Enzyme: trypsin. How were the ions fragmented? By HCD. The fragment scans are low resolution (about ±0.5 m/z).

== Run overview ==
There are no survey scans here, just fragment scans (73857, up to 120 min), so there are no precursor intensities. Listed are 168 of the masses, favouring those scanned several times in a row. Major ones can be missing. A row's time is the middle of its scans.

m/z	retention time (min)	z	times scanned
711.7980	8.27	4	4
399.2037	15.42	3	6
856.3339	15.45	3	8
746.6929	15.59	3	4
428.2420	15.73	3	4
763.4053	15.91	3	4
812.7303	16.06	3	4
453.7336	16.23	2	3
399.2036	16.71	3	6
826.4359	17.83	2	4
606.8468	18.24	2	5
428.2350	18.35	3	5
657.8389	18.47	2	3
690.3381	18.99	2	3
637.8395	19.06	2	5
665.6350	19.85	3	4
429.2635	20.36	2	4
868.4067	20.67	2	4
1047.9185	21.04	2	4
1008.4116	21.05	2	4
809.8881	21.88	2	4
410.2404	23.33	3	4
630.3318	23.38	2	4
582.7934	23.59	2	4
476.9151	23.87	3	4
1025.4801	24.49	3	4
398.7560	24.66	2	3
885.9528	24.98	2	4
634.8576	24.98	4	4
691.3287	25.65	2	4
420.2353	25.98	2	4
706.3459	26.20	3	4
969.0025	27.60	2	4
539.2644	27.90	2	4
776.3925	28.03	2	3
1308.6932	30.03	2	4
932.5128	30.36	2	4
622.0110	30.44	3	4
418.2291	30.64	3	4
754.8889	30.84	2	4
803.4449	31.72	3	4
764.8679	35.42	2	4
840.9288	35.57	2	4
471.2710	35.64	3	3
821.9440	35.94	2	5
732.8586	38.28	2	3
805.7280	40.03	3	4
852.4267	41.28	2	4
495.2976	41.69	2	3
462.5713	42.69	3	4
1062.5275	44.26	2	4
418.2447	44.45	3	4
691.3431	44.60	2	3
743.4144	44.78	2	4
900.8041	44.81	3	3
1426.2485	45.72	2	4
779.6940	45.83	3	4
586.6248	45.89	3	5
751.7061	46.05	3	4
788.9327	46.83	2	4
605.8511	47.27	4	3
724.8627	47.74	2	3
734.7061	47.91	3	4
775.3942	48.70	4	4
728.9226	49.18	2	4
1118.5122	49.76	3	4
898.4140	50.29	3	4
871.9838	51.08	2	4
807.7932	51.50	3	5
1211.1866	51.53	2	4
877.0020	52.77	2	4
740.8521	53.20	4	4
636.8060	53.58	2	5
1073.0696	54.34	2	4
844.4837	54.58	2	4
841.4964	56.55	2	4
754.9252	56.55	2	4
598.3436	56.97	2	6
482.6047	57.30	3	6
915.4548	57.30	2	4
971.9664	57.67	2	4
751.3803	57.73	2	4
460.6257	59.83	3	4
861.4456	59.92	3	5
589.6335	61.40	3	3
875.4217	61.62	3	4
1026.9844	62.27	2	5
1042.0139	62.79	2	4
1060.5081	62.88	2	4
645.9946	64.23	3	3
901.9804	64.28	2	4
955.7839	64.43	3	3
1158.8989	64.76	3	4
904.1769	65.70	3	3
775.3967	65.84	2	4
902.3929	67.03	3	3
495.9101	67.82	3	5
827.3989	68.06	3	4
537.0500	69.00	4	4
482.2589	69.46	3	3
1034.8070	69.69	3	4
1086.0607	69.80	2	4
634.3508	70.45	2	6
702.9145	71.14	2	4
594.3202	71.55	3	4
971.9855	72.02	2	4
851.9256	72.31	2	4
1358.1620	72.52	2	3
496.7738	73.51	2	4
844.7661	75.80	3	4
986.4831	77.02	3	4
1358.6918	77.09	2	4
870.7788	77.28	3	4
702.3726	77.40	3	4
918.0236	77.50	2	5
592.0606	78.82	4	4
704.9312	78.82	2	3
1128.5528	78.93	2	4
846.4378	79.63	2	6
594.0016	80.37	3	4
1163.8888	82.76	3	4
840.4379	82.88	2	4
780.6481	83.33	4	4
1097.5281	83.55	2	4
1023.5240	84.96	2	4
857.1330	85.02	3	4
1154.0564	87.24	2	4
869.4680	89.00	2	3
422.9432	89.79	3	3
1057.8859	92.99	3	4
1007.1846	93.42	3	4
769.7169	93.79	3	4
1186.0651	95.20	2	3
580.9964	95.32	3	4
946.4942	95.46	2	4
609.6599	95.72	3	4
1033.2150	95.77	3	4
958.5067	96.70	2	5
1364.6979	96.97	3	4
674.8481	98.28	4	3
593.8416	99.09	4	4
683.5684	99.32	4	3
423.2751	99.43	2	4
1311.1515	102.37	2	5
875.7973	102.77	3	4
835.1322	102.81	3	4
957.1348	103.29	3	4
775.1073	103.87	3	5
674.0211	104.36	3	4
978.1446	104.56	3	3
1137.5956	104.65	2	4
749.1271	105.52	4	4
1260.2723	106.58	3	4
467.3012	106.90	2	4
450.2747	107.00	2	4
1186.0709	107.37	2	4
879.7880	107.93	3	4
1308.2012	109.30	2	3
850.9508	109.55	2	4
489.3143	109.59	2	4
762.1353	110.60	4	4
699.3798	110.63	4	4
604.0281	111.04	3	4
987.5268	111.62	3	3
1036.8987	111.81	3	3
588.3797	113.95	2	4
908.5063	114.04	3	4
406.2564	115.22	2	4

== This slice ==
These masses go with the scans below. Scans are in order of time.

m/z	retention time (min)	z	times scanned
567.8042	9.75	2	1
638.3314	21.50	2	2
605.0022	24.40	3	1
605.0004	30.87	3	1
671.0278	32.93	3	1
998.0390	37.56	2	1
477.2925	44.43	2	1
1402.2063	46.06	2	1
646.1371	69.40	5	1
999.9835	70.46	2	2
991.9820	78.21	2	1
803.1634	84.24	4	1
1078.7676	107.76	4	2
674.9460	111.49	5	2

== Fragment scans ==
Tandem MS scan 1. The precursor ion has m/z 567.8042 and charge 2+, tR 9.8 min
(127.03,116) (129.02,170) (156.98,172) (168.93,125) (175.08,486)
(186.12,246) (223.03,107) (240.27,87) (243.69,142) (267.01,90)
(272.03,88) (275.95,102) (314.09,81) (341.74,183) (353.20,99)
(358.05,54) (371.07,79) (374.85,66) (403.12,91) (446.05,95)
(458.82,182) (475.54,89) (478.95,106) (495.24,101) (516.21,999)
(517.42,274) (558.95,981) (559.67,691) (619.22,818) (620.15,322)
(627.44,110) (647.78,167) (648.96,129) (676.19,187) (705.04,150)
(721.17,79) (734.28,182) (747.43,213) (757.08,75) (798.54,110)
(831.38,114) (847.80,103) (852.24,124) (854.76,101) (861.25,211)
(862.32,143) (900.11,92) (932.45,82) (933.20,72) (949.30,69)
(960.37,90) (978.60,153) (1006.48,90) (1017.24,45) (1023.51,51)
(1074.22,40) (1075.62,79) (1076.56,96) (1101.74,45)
Annotated peaks: 175.08 = y1, 516.21 = y5, 831.38 = y8, 978.60 = y9, 403.12 = b3, 619.22 = b5, 676.19 = b6, 747.43 = b7, 861.25 = b8, 960.37 = b9, 156.98 = y1-H2O, 371.07 = y3-NH3, 129.02 = a1, 275.95 = a2, 558.95 = precursor-H2O²⁺, 559.67 = precursor-NH3²⁺, 620.15 = b5 isotope, 862.32 = b8 isotope
Best candidate: RFVTDGANVR
Match confidence: 99%

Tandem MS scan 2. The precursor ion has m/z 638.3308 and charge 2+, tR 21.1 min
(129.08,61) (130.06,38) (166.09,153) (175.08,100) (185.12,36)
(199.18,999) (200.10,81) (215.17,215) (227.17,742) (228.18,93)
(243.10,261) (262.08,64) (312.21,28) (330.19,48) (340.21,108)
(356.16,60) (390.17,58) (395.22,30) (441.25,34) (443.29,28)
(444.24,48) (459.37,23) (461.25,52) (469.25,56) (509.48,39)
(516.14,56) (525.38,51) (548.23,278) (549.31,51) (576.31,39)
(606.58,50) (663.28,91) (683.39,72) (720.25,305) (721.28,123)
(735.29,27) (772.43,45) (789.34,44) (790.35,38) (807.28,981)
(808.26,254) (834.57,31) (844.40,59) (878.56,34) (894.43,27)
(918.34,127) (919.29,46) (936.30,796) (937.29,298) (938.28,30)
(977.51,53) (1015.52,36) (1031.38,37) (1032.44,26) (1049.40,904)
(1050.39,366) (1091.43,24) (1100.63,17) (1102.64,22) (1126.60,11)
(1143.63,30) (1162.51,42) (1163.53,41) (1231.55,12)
Annotated peaks: 175.08 = y1, 262.08 = y2, 390.17 = y3, 461.25 = y4, 548.23 = y5, 663.28 = y6, 720.25 = y7, 807.28 = y8, 936.30 = y9, 1049.40 = y10, 525.38 = y10²⁺, 1162.51 = y11, 227.17 = b2, 340.21 = b3, 469.25 = b4, 444.24 = y4-NH3, 789.34 = y8-H2O, 918.34 = y9-H2O, 1031.38 = y10-H2O, 199.18 = a2, 312.21 = a3, 441.25 = a4, 549.31 = y5 isotope, 721.28 = y7 isotope, 808.26 = y8 isotope, 937.29 = y9 isotope, 1050.39 = y10 isotope
Best candidate: LIIESGDSAQSR
Match confidence: 99%

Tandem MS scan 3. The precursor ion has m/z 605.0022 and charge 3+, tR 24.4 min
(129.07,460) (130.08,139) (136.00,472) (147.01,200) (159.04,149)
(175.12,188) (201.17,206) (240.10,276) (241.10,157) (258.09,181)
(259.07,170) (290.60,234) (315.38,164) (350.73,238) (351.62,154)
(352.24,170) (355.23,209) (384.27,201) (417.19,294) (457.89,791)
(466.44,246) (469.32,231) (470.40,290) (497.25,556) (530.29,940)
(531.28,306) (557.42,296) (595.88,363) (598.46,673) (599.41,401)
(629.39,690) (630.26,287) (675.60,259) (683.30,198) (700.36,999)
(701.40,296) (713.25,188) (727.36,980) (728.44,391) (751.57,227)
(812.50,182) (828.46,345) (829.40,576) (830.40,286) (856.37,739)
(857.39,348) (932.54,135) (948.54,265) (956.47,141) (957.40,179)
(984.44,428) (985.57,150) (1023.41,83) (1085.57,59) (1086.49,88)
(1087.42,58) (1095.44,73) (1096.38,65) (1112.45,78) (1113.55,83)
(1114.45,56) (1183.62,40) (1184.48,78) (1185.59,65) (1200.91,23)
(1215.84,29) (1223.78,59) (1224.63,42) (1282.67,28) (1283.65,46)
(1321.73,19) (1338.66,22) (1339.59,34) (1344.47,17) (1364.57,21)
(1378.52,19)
Annotated peaks: 147.01 = y1, 417.19 = y3, 530.29 = y4, 629.39 = y5, 315.38 = y5²⁺, 700.36 = y6, 350.73 = y6²⁺, 829.40 = y7, 957.40 = y8, 1086.49 = y9, 136.00 = b2²⁺, 384.27 = b3, 497.25 = b4, 598.46 = b5, 727.36 = b6, 856.37 = b7, 984.44 = b8, 1113.55 = b9, 557.42 = b9²⁺, 1184.48 = b10, 1283.65 = b11, 683.30 = y6-NH3, 1095.44 = b9-H2O, 469.32 = a4, 129.07 = a1 or y1-H2O, 531.28 = y4 isotope, 630.26 = y5 isotope, 701.40 = y6 isotope, 728.44 = b6 isotope, 830.40 = y7 isotope, 857.39 = b7 isotope, 985.57 = b8 isotope, 1087.42 = y9 isotope, 1114.45 = b9 isotope, 1185.59 = b10 isotope
Best candidate: RLNITEEQQ[Deamidated]AVLNRK
Match confidence: 85%
Could also be: RLNITEEQ[Deamidated]QAVLNRK (confidence 10%)

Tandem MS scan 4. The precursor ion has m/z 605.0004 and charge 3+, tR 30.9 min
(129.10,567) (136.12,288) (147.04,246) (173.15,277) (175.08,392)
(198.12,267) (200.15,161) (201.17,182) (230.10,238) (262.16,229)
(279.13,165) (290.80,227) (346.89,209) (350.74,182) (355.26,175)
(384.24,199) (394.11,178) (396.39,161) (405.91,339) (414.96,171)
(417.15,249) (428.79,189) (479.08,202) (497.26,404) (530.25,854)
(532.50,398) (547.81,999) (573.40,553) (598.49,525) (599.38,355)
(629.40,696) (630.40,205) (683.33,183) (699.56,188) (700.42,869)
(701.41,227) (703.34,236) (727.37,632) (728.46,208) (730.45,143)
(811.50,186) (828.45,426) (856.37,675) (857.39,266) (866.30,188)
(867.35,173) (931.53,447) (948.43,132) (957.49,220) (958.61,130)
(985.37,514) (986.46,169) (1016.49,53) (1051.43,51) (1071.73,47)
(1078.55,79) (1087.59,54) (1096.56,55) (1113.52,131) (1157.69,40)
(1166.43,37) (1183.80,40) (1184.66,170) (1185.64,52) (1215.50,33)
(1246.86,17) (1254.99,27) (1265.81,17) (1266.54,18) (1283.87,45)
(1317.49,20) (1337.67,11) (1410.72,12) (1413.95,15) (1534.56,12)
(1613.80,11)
The same precursor as scan 3, but 6 min later. A modification may sit on another residue here, which would move the fragments between the two sites. Recurring here: that scan's b10, y1, y3, y4, y5, y6, y6²⁺ and y8.
Annotated peaks: 147.04 = y1, 417.15 = y3, 530.25 = y4, 629.40 = y5, 700.42 = y6, 350.74 = y6²⁺, 828.45 = y7, 414.96 = y7²⁺, 957.49 = y8, 479.08 = y8²⁺, 1215.50 = y10, 405.91 = y10³⁺, 384.24 = b3, 497.26 = b4, 727.37 = b6, 856.37 = b7, 428.79 = b7²⁺, 985.37 = b8, 1113.52 = b9, 1184.66 = b10, 683.33 = y6-NH3, 1096.56 = b9-NH3, 1166.43 = b10-H2O, 1266.54 = b11-NH3, 129.10 = a1, 630.40 = y5 isotope, 701.41 = y6 isotope, 728.46 = b6 isotope, 857.39 = b7 isotope, 958.61 = y8 isotope, 986.46 = b8 isotope, 1185.64 = b10 isotope
Best candidate: RLNITEEQ[Deamidated]QAVLNRK
Match confidence: 99%

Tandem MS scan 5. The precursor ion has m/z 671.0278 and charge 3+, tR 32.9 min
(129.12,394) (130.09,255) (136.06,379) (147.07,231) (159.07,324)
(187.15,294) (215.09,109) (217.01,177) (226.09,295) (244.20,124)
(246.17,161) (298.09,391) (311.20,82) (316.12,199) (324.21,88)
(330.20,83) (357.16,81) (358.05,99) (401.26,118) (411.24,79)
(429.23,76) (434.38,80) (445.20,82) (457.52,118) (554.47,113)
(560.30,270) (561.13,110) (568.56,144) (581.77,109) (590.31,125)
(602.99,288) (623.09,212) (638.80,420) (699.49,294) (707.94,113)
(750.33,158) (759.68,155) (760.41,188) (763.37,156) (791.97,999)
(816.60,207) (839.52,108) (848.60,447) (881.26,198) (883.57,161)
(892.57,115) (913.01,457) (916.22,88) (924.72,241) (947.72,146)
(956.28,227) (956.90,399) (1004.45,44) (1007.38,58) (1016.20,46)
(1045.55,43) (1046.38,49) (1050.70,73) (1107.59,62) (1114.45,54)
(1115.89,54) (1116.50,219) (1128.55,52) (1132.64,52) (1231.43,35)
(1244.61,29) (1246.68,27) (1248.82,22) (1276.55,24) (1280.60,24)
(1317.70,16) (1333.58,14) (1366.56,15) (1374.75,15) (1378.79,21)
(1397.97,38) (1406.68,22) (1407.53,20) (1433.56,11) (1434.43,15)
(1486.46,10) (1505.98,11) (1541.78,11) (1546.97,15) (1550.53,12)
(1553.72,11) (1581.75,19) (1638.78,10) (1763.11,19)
Annotated peaks: 147.07 = y1, 246.17 = y2, 1132.64 = y9, 1397.97 = y12, 699.49 = y12²⁺, 763.37 = y13²⁺, 791.97 = y14²⁺, 848.60 = y15²⁺, 913.01 = y16²⁺, 956.90 = y17²⁺, 187.15 = b2, 316.12 = b3, 429.23 = b4, 215.09 = b4²⁺, 1107.59 = b11, 554.47 = b11²⁺, 883.57 = b16²⁺, 129.12 = y1-H2O, 839.52 = y15-H2O²⁺, 947.72 = y17-H2O²⁺, 298.09 = b3-H2O, 411.24 = b4-H2O, 1246.68 = b12-NH3, 159.07 = a2, 401.26 = a4
Best candidate: VSELGQGAHVEREIM[Oxidation]LVK
Match confidence: 99%

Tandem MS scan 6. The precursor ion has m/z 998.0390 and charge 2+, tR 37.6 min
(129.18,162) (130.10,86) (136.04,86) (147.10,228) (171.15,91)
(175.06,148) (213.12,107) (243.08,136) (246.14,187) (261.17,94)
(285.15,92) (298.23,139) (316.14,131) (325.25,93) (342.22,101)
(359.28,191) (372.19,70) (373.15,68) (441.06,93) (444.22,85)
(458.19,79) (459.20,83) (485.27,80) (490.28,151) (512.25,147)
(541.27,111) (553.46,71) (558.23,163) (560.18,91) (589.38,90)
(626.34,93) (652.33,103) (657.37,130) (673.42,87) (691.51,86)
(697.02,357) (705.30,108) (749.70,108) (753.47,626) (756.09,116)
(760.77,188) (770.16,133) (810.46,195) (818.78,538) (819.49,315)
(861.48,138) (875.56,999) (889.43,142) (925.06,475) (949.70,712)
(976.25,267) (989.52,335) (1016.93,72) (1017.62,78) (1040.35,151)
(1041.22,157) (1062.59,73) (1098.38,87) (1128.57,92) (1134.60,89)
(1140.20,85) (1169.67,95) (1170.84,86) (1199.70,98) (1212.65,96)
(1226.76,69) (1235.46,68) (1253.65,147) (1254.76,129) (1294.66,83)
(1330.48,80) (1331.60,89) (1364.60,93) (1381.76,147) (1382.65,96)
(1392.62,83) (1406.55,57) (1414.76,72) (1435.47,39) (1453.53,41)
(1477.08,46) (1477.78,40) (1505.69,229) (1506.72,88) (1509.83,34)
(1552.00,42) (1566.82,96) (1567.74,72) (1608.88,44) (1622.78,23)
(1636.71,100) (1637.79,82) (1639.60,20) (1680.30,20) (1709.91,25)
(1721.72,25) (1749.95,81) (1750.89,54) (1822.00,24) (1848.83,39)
Compared with scan 5, the neutral mass is about 16.00 Da lighter. Shared peaks include scan 5's b3, y1 and y2. Shifted by that mass, divided by the ion's charge: that scan's b16²⁺ to 875.56, y12 to 1381.76, y12²⁺ to 691.51.
Annotated peaks: 147.10 = y1, 246.14 = y2, 359.28 = y3, 490.28 = y4, 1017.62 = y8, 1253.65 = y10, 1381.76 = y12, 691.51 = y12²⁺, 1509.83 = y13, 1566.82 = y14, 316.14 = b3, 1392.62 = b13, 697.02 = b13²⁺, 1505.69 = b14, 753.47 = b14²⁺, 1636.71 = b15, 818.78 = b15²⁺, 1749.95 = b16, 875.56 = b16²⁺, 1848.83 = b17, 925.06 = b17²⁺, 342.22 = y3-NH3, 298.23 = b3-H2O, 861.48 = b9-H2O, 458.19 = a5, 1477.78 = a14, 1608.88 = a15, 1254.76 = y10 isotope, 1382.65 = y12 isotope, 1506.72 = b14 isotope, 1567.74 = y14 isotope, 1637.79 = b15 isotope, 1750.89 = b16 isotope
Best candidate: VSELGQGAHVEREIMLVK
Match confidence: 98%

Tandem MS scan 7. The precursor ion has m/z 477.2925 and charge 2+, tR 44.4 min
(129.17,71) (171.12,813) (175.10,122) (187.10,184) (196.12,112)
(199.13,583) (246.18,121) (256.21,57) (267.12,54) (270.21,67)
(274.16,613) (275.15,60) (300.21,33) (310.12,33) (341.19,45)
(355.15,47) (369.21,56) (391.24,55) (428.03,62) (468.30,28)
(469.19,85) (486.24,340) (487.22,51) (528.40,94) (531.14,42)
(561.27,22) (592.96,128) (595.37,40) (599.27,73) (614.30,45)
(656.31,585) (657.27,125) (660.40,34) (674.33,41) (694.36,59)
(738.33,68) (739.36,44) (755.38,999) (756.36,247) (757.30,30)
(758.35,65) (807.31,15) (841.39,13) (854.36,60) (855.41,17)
Annotated peaks: 175.10 = y1, 274.16 = y2, 486.24 = y4, 599.27 = y5, 300.21 = y5²⁺, 656.31 = y6, 755.38 = y7, 199.13 = b2, 355.15 = b4, 256.21 = y2-H2O, 469.19 = y4-NH3, 738.33 = y7-NH3, 171.12 = a2, 270.21 = a3, 487.22 = y4 isotope, 657.27 = y6 isotope, 756.36 = y7 isotope
Best candidate: VVVGLPDVR
Match confidence: 99%

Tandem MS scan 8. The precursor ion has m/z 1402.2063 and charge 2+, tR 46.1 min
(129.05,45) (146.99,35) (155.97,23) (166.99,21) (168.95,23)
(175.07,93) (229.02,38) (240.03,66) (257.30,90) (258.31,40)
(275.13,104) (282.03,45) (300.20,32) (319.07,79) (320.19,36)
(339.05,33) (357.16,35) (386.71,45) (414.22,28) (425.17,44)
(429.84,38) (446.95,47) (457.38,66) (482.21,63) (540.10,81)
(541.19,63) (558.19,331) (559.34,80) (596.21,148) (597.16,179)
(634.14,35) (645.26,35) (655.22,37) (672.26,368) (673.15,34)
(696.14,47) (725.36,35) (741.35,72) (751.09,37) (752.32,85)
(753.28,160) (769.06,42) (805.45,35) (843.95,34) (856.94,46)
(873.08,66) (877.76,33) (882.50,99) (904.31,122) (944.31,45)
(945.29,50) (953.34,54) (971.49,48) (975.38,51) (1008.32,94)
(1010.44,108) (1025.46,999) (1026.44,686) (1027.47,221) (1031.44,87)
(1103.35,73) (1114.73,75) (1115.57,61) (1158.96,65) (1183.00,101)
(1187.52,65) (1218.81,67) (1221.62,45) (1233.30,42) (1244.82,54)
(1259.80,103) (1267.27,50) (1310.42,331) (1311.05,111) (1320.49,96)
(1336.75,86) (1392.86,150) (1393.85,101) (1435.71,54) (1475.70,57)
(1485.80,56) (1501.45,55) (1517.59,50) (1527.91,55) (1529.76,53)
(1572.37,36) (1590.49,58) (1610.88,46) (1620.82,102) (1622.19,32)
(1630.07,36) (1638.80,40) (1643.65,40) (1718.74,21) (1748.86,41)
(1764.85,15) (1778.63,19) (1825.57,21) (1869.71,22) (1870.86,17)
Annotated peaks: 146.99 = y1, 275.13 = y2, 558.19 = y5, 1183.00 = y22²⁺, 282.03 = b3, 129.05 = y1-H2O, 357.16 = y3-NH3, 1475.70 = y14-H2O, 1336.75 = y26-H2O²⁺, 166.99 = b2-H2O, 725.36 = b8-H2O, 672.26 = y6 or b7, 1031.44 = y9-NH3 or y19²⁺, 1310.42 = y25²⁺ or b13, 1392.86 = precursor-H2O²⁺, 559.34 = y5 isotope
Best candidate: LAPASTMASQRPVSSTGINFDNPSVQK
Match confidence: 90%

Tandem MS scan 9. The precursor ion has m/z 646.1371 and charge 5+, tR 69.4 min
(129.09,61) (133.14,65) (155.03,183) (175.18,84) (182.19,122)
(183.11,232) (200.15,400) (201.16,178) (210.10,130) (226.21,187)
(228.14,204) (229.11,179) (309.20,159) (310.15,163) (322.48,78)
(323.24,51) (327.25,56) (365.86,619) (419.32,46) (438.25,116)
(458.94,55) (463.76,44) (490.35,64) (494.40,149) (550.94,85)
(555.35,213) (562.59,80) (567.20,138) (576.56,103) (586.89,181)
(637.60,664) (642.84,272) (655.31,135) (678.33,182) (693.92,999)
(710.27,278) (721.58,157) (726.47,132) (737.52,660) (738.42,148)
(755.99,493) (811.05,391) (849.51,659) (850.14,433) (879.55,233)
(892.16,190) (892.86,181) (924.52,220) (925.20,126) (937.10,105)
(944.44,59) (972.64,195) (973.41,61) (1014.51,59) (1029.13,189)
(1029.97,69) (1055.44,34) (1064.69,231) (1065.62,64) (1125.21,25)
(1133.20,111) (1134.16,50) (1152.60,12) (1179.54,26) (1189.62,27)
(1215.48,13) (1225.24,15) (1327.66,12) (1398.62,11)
Annotated peaks: 175.18 = y1, 365.86 = y6²⁺, 458.94 = y8²⁺, 494.40 = y9²⁺, 737.52 = y14²⁺, 811.05 = y15²⁺, 879.55 = y16²⁺, 586.89 = y16³⁺, 937.10 = y17²⁺, 972.64 = y18²⁺, 1029.13 = y19²⁺, 1064.69 = y20²⁺, 710.27 = y20³⁺, 1133.20 = y21²⁺, 755.99 = y21³⁺, 1189.62 = y22²⁺, 892.16 = y26³⁺, 924.52 = y27³⁺, 228.14 = b2, 327.25 = b3, 849.51 = b9, 678.33 = b14²⁺, 555.35 = y4-NH3, 655.31 = y5-H2O, 210.10 = b2-H2O, 309.20 = b3-H2O, 310.15 = b3-NH3, 438.25 = b4-H2O, 944.44 = b10-H2O, 726.47 = b15-H2O²⁺, 200.15 = a2
Best candidate: QVVEPGAPALHAIADHFGANMIAADGTLQRR
Match confidence: 99%

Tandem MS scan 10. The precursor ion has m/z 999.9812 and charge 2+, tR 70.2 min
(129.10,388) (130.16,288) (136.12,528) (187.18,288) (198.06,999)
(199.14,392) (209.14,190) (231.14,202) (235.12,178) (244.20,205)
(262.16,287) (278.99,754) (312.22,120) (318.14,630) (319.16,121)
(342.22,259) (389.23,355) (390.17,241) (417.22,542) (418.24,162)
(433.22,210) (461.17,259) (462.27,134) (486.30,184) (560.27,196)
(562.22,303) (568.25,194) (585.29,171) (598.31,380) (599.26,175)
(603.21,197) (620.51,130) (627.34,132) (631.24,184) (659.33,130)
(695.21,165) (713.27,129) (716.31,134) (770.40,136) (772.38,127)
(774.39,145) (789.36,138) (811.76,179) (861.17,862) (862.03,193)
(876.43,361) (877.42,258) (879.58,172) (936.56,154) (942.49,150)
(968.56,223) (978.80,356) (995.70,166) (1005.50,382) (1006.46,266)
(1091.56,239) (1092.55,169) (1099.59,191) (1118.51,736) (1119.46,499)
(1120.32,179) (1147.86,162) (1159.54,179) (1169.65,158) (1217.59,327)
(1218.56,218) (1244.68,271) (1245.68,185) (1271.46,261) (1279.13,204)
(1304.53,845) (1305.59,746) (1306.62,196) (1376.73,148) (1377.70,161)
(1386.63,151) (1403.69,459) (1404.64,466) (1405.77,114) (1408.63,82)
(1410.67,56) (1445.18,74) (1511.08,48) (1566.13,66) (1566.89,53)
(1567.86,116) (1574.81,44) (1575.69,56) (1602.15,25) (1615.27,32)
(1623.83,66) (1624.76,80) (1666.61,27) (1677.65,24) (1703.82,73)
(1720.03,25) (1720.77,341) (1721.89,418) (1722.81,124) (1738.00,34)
Annotated peaks: 262.16 = y2, 390.17 = y3, 461.17 = y4, 562.22 = y5, 789.36 = y7, 876.43 = y8, 1005.50 = y9, 1118.51 = y10, 1217.59 = y11, 1304.53 = y12, 1403.69 = y13, 1623.83 = y15, 1720.77 = y16, 861.17 = y16²⁺, 278.99 = b2, 433.22 = b4, 695.21 = b6, 129.10 = y1-H2O, 772.38 = y7-NH3, 1386.63 = y13-NH3, 1703.82 = y16-NH3, 568.25 = a5, 136.12 = immonium Y, 877.42 = y8 isotope, 1006.46 = y9 isotope, 1119.46 = y10 isotope, 1218.56 = y11 isotope, 1305.59 = y12 isotope, 1404.64 = y13 isotope, 1624.76 = y15 isotope, 1721.89 = y16 isotope
Best candidate: MM[Oxidation]PGYVSVLESNLTAQDK
Match confidence: 80%
Could also be: M[Oxidation]MPGYVSVLESNLTAQDK (confidence 15%)

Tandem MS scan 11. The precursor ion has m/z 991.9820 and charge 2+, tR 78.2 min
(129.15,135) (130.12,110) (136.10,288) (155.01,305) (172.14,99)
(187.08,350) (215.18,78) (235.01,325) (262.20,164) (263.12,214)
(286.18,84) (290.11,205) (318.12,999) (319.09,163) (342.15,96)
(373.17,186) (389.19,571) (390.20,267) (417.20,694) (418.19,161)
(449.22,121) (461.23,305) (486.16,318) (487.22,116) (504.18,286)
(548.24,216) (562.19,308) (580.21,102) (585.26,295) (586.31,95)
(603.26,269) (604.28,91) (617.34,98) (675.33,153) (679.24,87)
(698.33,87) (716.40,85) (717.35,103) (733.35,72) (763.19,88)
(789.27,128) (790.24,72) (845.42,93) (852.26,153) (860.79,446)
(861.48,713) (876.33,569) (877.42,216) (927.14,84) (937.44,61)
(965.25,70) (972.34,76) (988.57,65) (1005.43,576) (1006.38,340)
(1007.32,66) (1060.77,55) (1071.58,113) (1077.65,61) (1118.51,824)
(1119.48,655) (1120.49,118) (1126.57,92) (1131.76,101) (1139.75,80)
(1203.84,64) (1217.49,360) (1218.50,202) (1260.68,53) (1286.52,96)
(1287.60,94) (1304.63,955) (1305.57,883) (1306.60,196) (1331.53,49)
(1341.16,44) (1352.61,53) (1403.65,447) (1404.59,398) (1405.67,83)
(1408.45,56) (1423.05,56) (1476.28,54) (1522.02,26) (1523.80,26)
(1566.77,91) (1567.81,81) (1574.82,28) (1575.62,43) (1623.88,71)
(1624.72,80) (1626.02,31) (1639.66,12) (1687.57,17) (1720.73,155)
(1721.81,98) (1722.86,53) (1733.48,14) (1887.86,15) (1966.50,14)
Annotated peaks: 262.20 = y2, 461.23 = y4, 562.19 = y5, 675.33 = y6, 789.27 = y7, 876.33 = y8, 1005.43 = y9, 1118.51 = y10, 1217.49 = y11, 1304.63 = y12, 1403.65 = y13, 1566.77 = y14, 1623.88 = y15, 1720.73 = y16, 860.79 = y16²⁺, 263.12 = b2, 417.20 = b4, 580.21 = b5, 679.24 = b6, 1721.81 = b16, 373.17 = y3-NH3, 1286.52 = y12-H2O, 342.15 = b3-H2O, 1575.62 = b15-H2O, 235.01 = a2, 389.19 = a4, 136.10 = immonium Y, 418.19 = b4 isotope, 790.24 = y7 isotope, 877.42 = y8 isotope, 1006.38 = y9 isotope, 1119.48 = y10 isotope, 1218.50 = y11 isotope, 1305.57 = y12 isotope, 1404.59 = y13 isotope, 1567.81 = y14 isotope, 1624.72 = y15 isotope, 1722.86 = b16 isotope
Best candidate: MMPGYVSVLESNLTAQDK
Match confidence: 99%

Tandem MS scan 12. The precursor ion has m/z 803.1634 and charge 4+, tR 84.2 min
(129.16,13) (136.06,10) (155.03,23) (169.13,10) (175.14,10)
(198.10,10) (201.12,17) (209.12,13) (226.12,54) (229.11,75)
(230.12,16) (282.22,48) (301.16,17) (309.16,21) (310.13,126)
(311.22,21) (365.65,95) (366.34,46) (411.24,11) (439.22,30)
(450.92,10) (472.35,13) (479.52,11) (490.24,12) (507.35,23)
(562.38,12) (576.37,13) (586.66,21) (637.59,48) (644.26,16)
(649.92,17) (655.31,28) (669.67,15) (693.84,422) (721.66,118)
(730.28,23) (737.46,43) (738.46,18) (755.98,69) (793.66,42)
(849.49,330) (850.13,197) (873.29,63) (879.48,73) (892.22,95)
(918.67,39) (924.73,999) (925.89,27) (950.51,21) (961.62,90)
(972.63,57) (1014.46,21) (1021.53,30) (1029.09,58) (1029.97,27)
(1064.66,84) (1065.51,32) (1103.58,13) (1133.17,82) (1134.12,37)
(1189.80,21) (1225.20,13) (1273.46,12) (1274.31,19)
Compared with scan 9, this peptide measures about 17.02 Da lighter. Shared peaks include that scan's y18²⁺, y19²⁺, y20²⁺, y21²⁺, y21³⁺, y22²⁺, y26³⁺ and y27³⁺. Moved by the same mass: that scan's b3 to 310.13.
Annotated peaks: 730.28 = y6, 365.65 = y6²⁺, 737.46 = y14²⁺, 879.48 = y16²⁺, 972.63 = y18²⁺, 1029.09 = y19²⁺, 1064.66 = y20²⁺, 1133.17 = y21²⁺, 755.98 = y21³⁺, 1189.80 = y22²⁺, 793.66 = y22³⁺, 849.49 = y24³⁺, 873.29 = y25³⁺, 892.22 = y26³⁺, 924.73 = y27³⁺, 310.13 = b3, 439.22 = b4, 655.31 = y5-H2O, 961.62 = y28-H2O³⁺, 282.22 = a3
Best candidate: [Gln->pyro-Glu]-QVVEPGAPALHAIADHFGANMIAADGTLQRR
Match confidence: 99%

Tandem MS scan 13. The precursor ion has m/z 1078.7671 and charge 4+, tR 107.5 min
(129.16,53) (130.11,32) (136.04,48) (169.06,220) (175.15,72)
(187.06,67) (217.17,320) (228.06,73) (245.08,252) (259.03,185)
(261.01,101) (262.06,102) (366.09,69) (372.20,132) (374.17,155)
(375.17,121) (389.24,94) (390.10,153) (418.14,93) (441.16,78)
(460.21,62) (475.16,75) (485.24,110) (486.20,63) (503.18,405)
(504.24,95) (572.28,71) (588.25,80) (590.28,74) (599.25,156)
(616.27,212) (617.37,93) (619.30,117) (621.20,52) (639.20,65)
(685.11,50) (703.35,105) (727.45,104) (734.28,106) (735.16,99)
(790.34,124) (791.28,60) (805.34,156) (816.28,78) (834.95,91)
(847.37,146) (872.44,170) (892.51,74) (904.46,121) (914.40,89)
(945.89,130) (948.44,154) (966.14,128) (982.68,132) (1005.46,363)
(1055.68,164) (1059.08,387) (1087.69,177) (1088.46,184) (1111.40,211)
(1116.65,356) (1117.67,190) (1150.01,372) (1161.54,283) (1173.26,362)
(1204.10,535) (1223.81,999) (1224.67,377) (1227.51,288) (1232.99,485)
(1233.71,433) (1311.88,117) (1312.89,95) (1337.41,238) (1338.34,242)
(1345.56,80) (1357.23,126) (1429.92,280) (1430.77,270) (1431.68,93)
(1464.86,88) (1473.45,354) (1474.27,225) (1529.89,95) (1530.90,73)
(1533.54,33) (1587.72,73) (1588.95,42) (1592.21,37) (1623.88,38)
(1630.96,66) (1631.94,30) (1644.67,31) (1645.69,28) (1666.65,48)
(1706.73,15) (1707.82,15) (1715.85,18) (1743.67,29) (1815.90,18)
Annotated peaks: 175.15 = y1, 262.06 = y2, 619.30 = y5, 734.28 = y6, 805.34 = y7, 904.46 = y8, 1088.46 = y10, 727.45 = y13²⁺, 834.95 = y15²⁺, 966.14 = y17²⁺, 1059.08 = y19²⁺, 1116.65 = y20²⁺, 1173.26 = y21²⁺, 1223.81 = y22²⁺, 816.28 = y22³⁺, 1337.41 = y24²⁺, 1429.92 = y26²⁺, 1473.45 = y27²⁺, 982.68 = y27³⁺, 1529.89 = y28²⁺, 1587.72 = y29²⁺, 1630.96 = y30²⁺, 1087.69 = y30³⁺, 1666.65 = y31²⁺, 1150.01 = y32³⁺, 1204.10 = y33³⁺, 1232.99 = y34³⁺, 245.08 = b2, 374.17 = b3, 503.18 = b4, 616.27 = b5, 703.35 = b6, 485.24 = b4-H2O, 1357.23 = b25-H2O²⁺, 217.17 = a2, 475.16 = a4, 588.25 = a5, 1111.40 = y31³⁺ or a10, 136.04 = immonium Y, 504.24 = b4 isotope, 617.37 = b5 isotope
Best candidate: LMEEISYDASDLSGQNITIDADYVSKHLDALVADEDLSR
Match confidence: 99%

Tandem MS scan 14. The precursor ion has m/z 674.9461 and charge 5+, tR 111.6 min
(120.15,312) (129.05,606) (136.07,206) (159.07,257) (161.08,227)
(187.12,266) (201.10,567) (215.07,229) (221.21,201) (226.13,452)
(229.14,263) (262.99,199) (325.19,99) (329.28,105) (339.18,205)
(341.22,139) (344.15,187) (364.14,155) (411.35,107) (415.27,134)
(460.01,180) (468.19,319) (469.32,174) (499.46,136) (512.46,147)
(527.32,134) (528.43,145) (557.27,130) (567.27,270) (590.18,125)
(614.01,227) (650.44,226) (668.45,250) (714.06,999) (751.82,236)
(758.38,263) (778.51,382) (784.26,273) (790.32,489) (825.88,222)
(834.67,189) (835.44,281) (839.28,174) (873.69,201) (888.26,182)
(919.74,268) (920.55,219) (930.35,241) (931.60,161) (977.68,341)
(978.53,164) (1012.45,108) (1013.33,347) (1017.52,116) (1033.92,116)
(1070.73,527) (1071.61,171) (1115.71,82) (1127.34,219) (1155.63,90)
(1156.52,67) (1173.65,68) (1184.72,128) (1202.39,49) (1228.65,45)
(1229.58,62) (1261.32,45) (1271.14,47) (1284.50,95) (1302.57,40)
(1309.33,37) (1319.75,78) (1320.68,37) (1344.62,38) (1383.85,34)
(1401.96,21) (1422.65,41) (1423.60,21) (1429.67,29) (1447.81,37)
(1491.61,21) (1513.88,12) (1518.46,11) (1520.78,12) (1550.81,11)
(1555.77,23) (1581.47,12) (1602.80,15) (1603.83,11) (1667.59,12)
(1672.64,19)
Annotated peaks: no assignments
Best candidate: unidentified

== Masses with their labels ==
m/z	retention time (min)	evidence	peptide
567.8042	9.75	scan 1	RFVTDGANVR
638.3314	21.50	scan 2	LIIESGDSAQSR
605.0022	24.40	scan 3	RLNITEEQQ[Deamidated]AVLNRK (site uncertain)
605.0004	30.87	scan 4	RLNITEEQ[Deamidated]QAVLNRK
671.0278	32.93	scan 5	VSELGQGAHVEREIM[Oxidation]LVK
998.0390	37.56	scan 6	VSELGQGAHVEREIMLVK
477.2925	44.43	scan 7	VVVGLPDVR
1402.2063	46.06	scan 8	LAPASTMASQRPVSSTGINFDNPSVQK
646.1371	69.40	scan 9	QVVEPGAPALHAIADHFGANMIAADGTLQRR
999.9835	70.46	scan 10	MM[Oxidation]PGYVSVLESNLTAQDK (site uncertain)
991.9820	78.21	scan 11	MMPGYVSVLESNLTAQDK
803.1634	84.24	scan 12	[Gln->pyro-Glu]-QVVEPGAPALHAIADHFGANMIAADGTLQRR
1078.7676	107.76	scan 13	LMEEISYDASDLSGQNITIDADYVSKHLDALVADEDLSR
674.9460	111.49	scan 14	unknown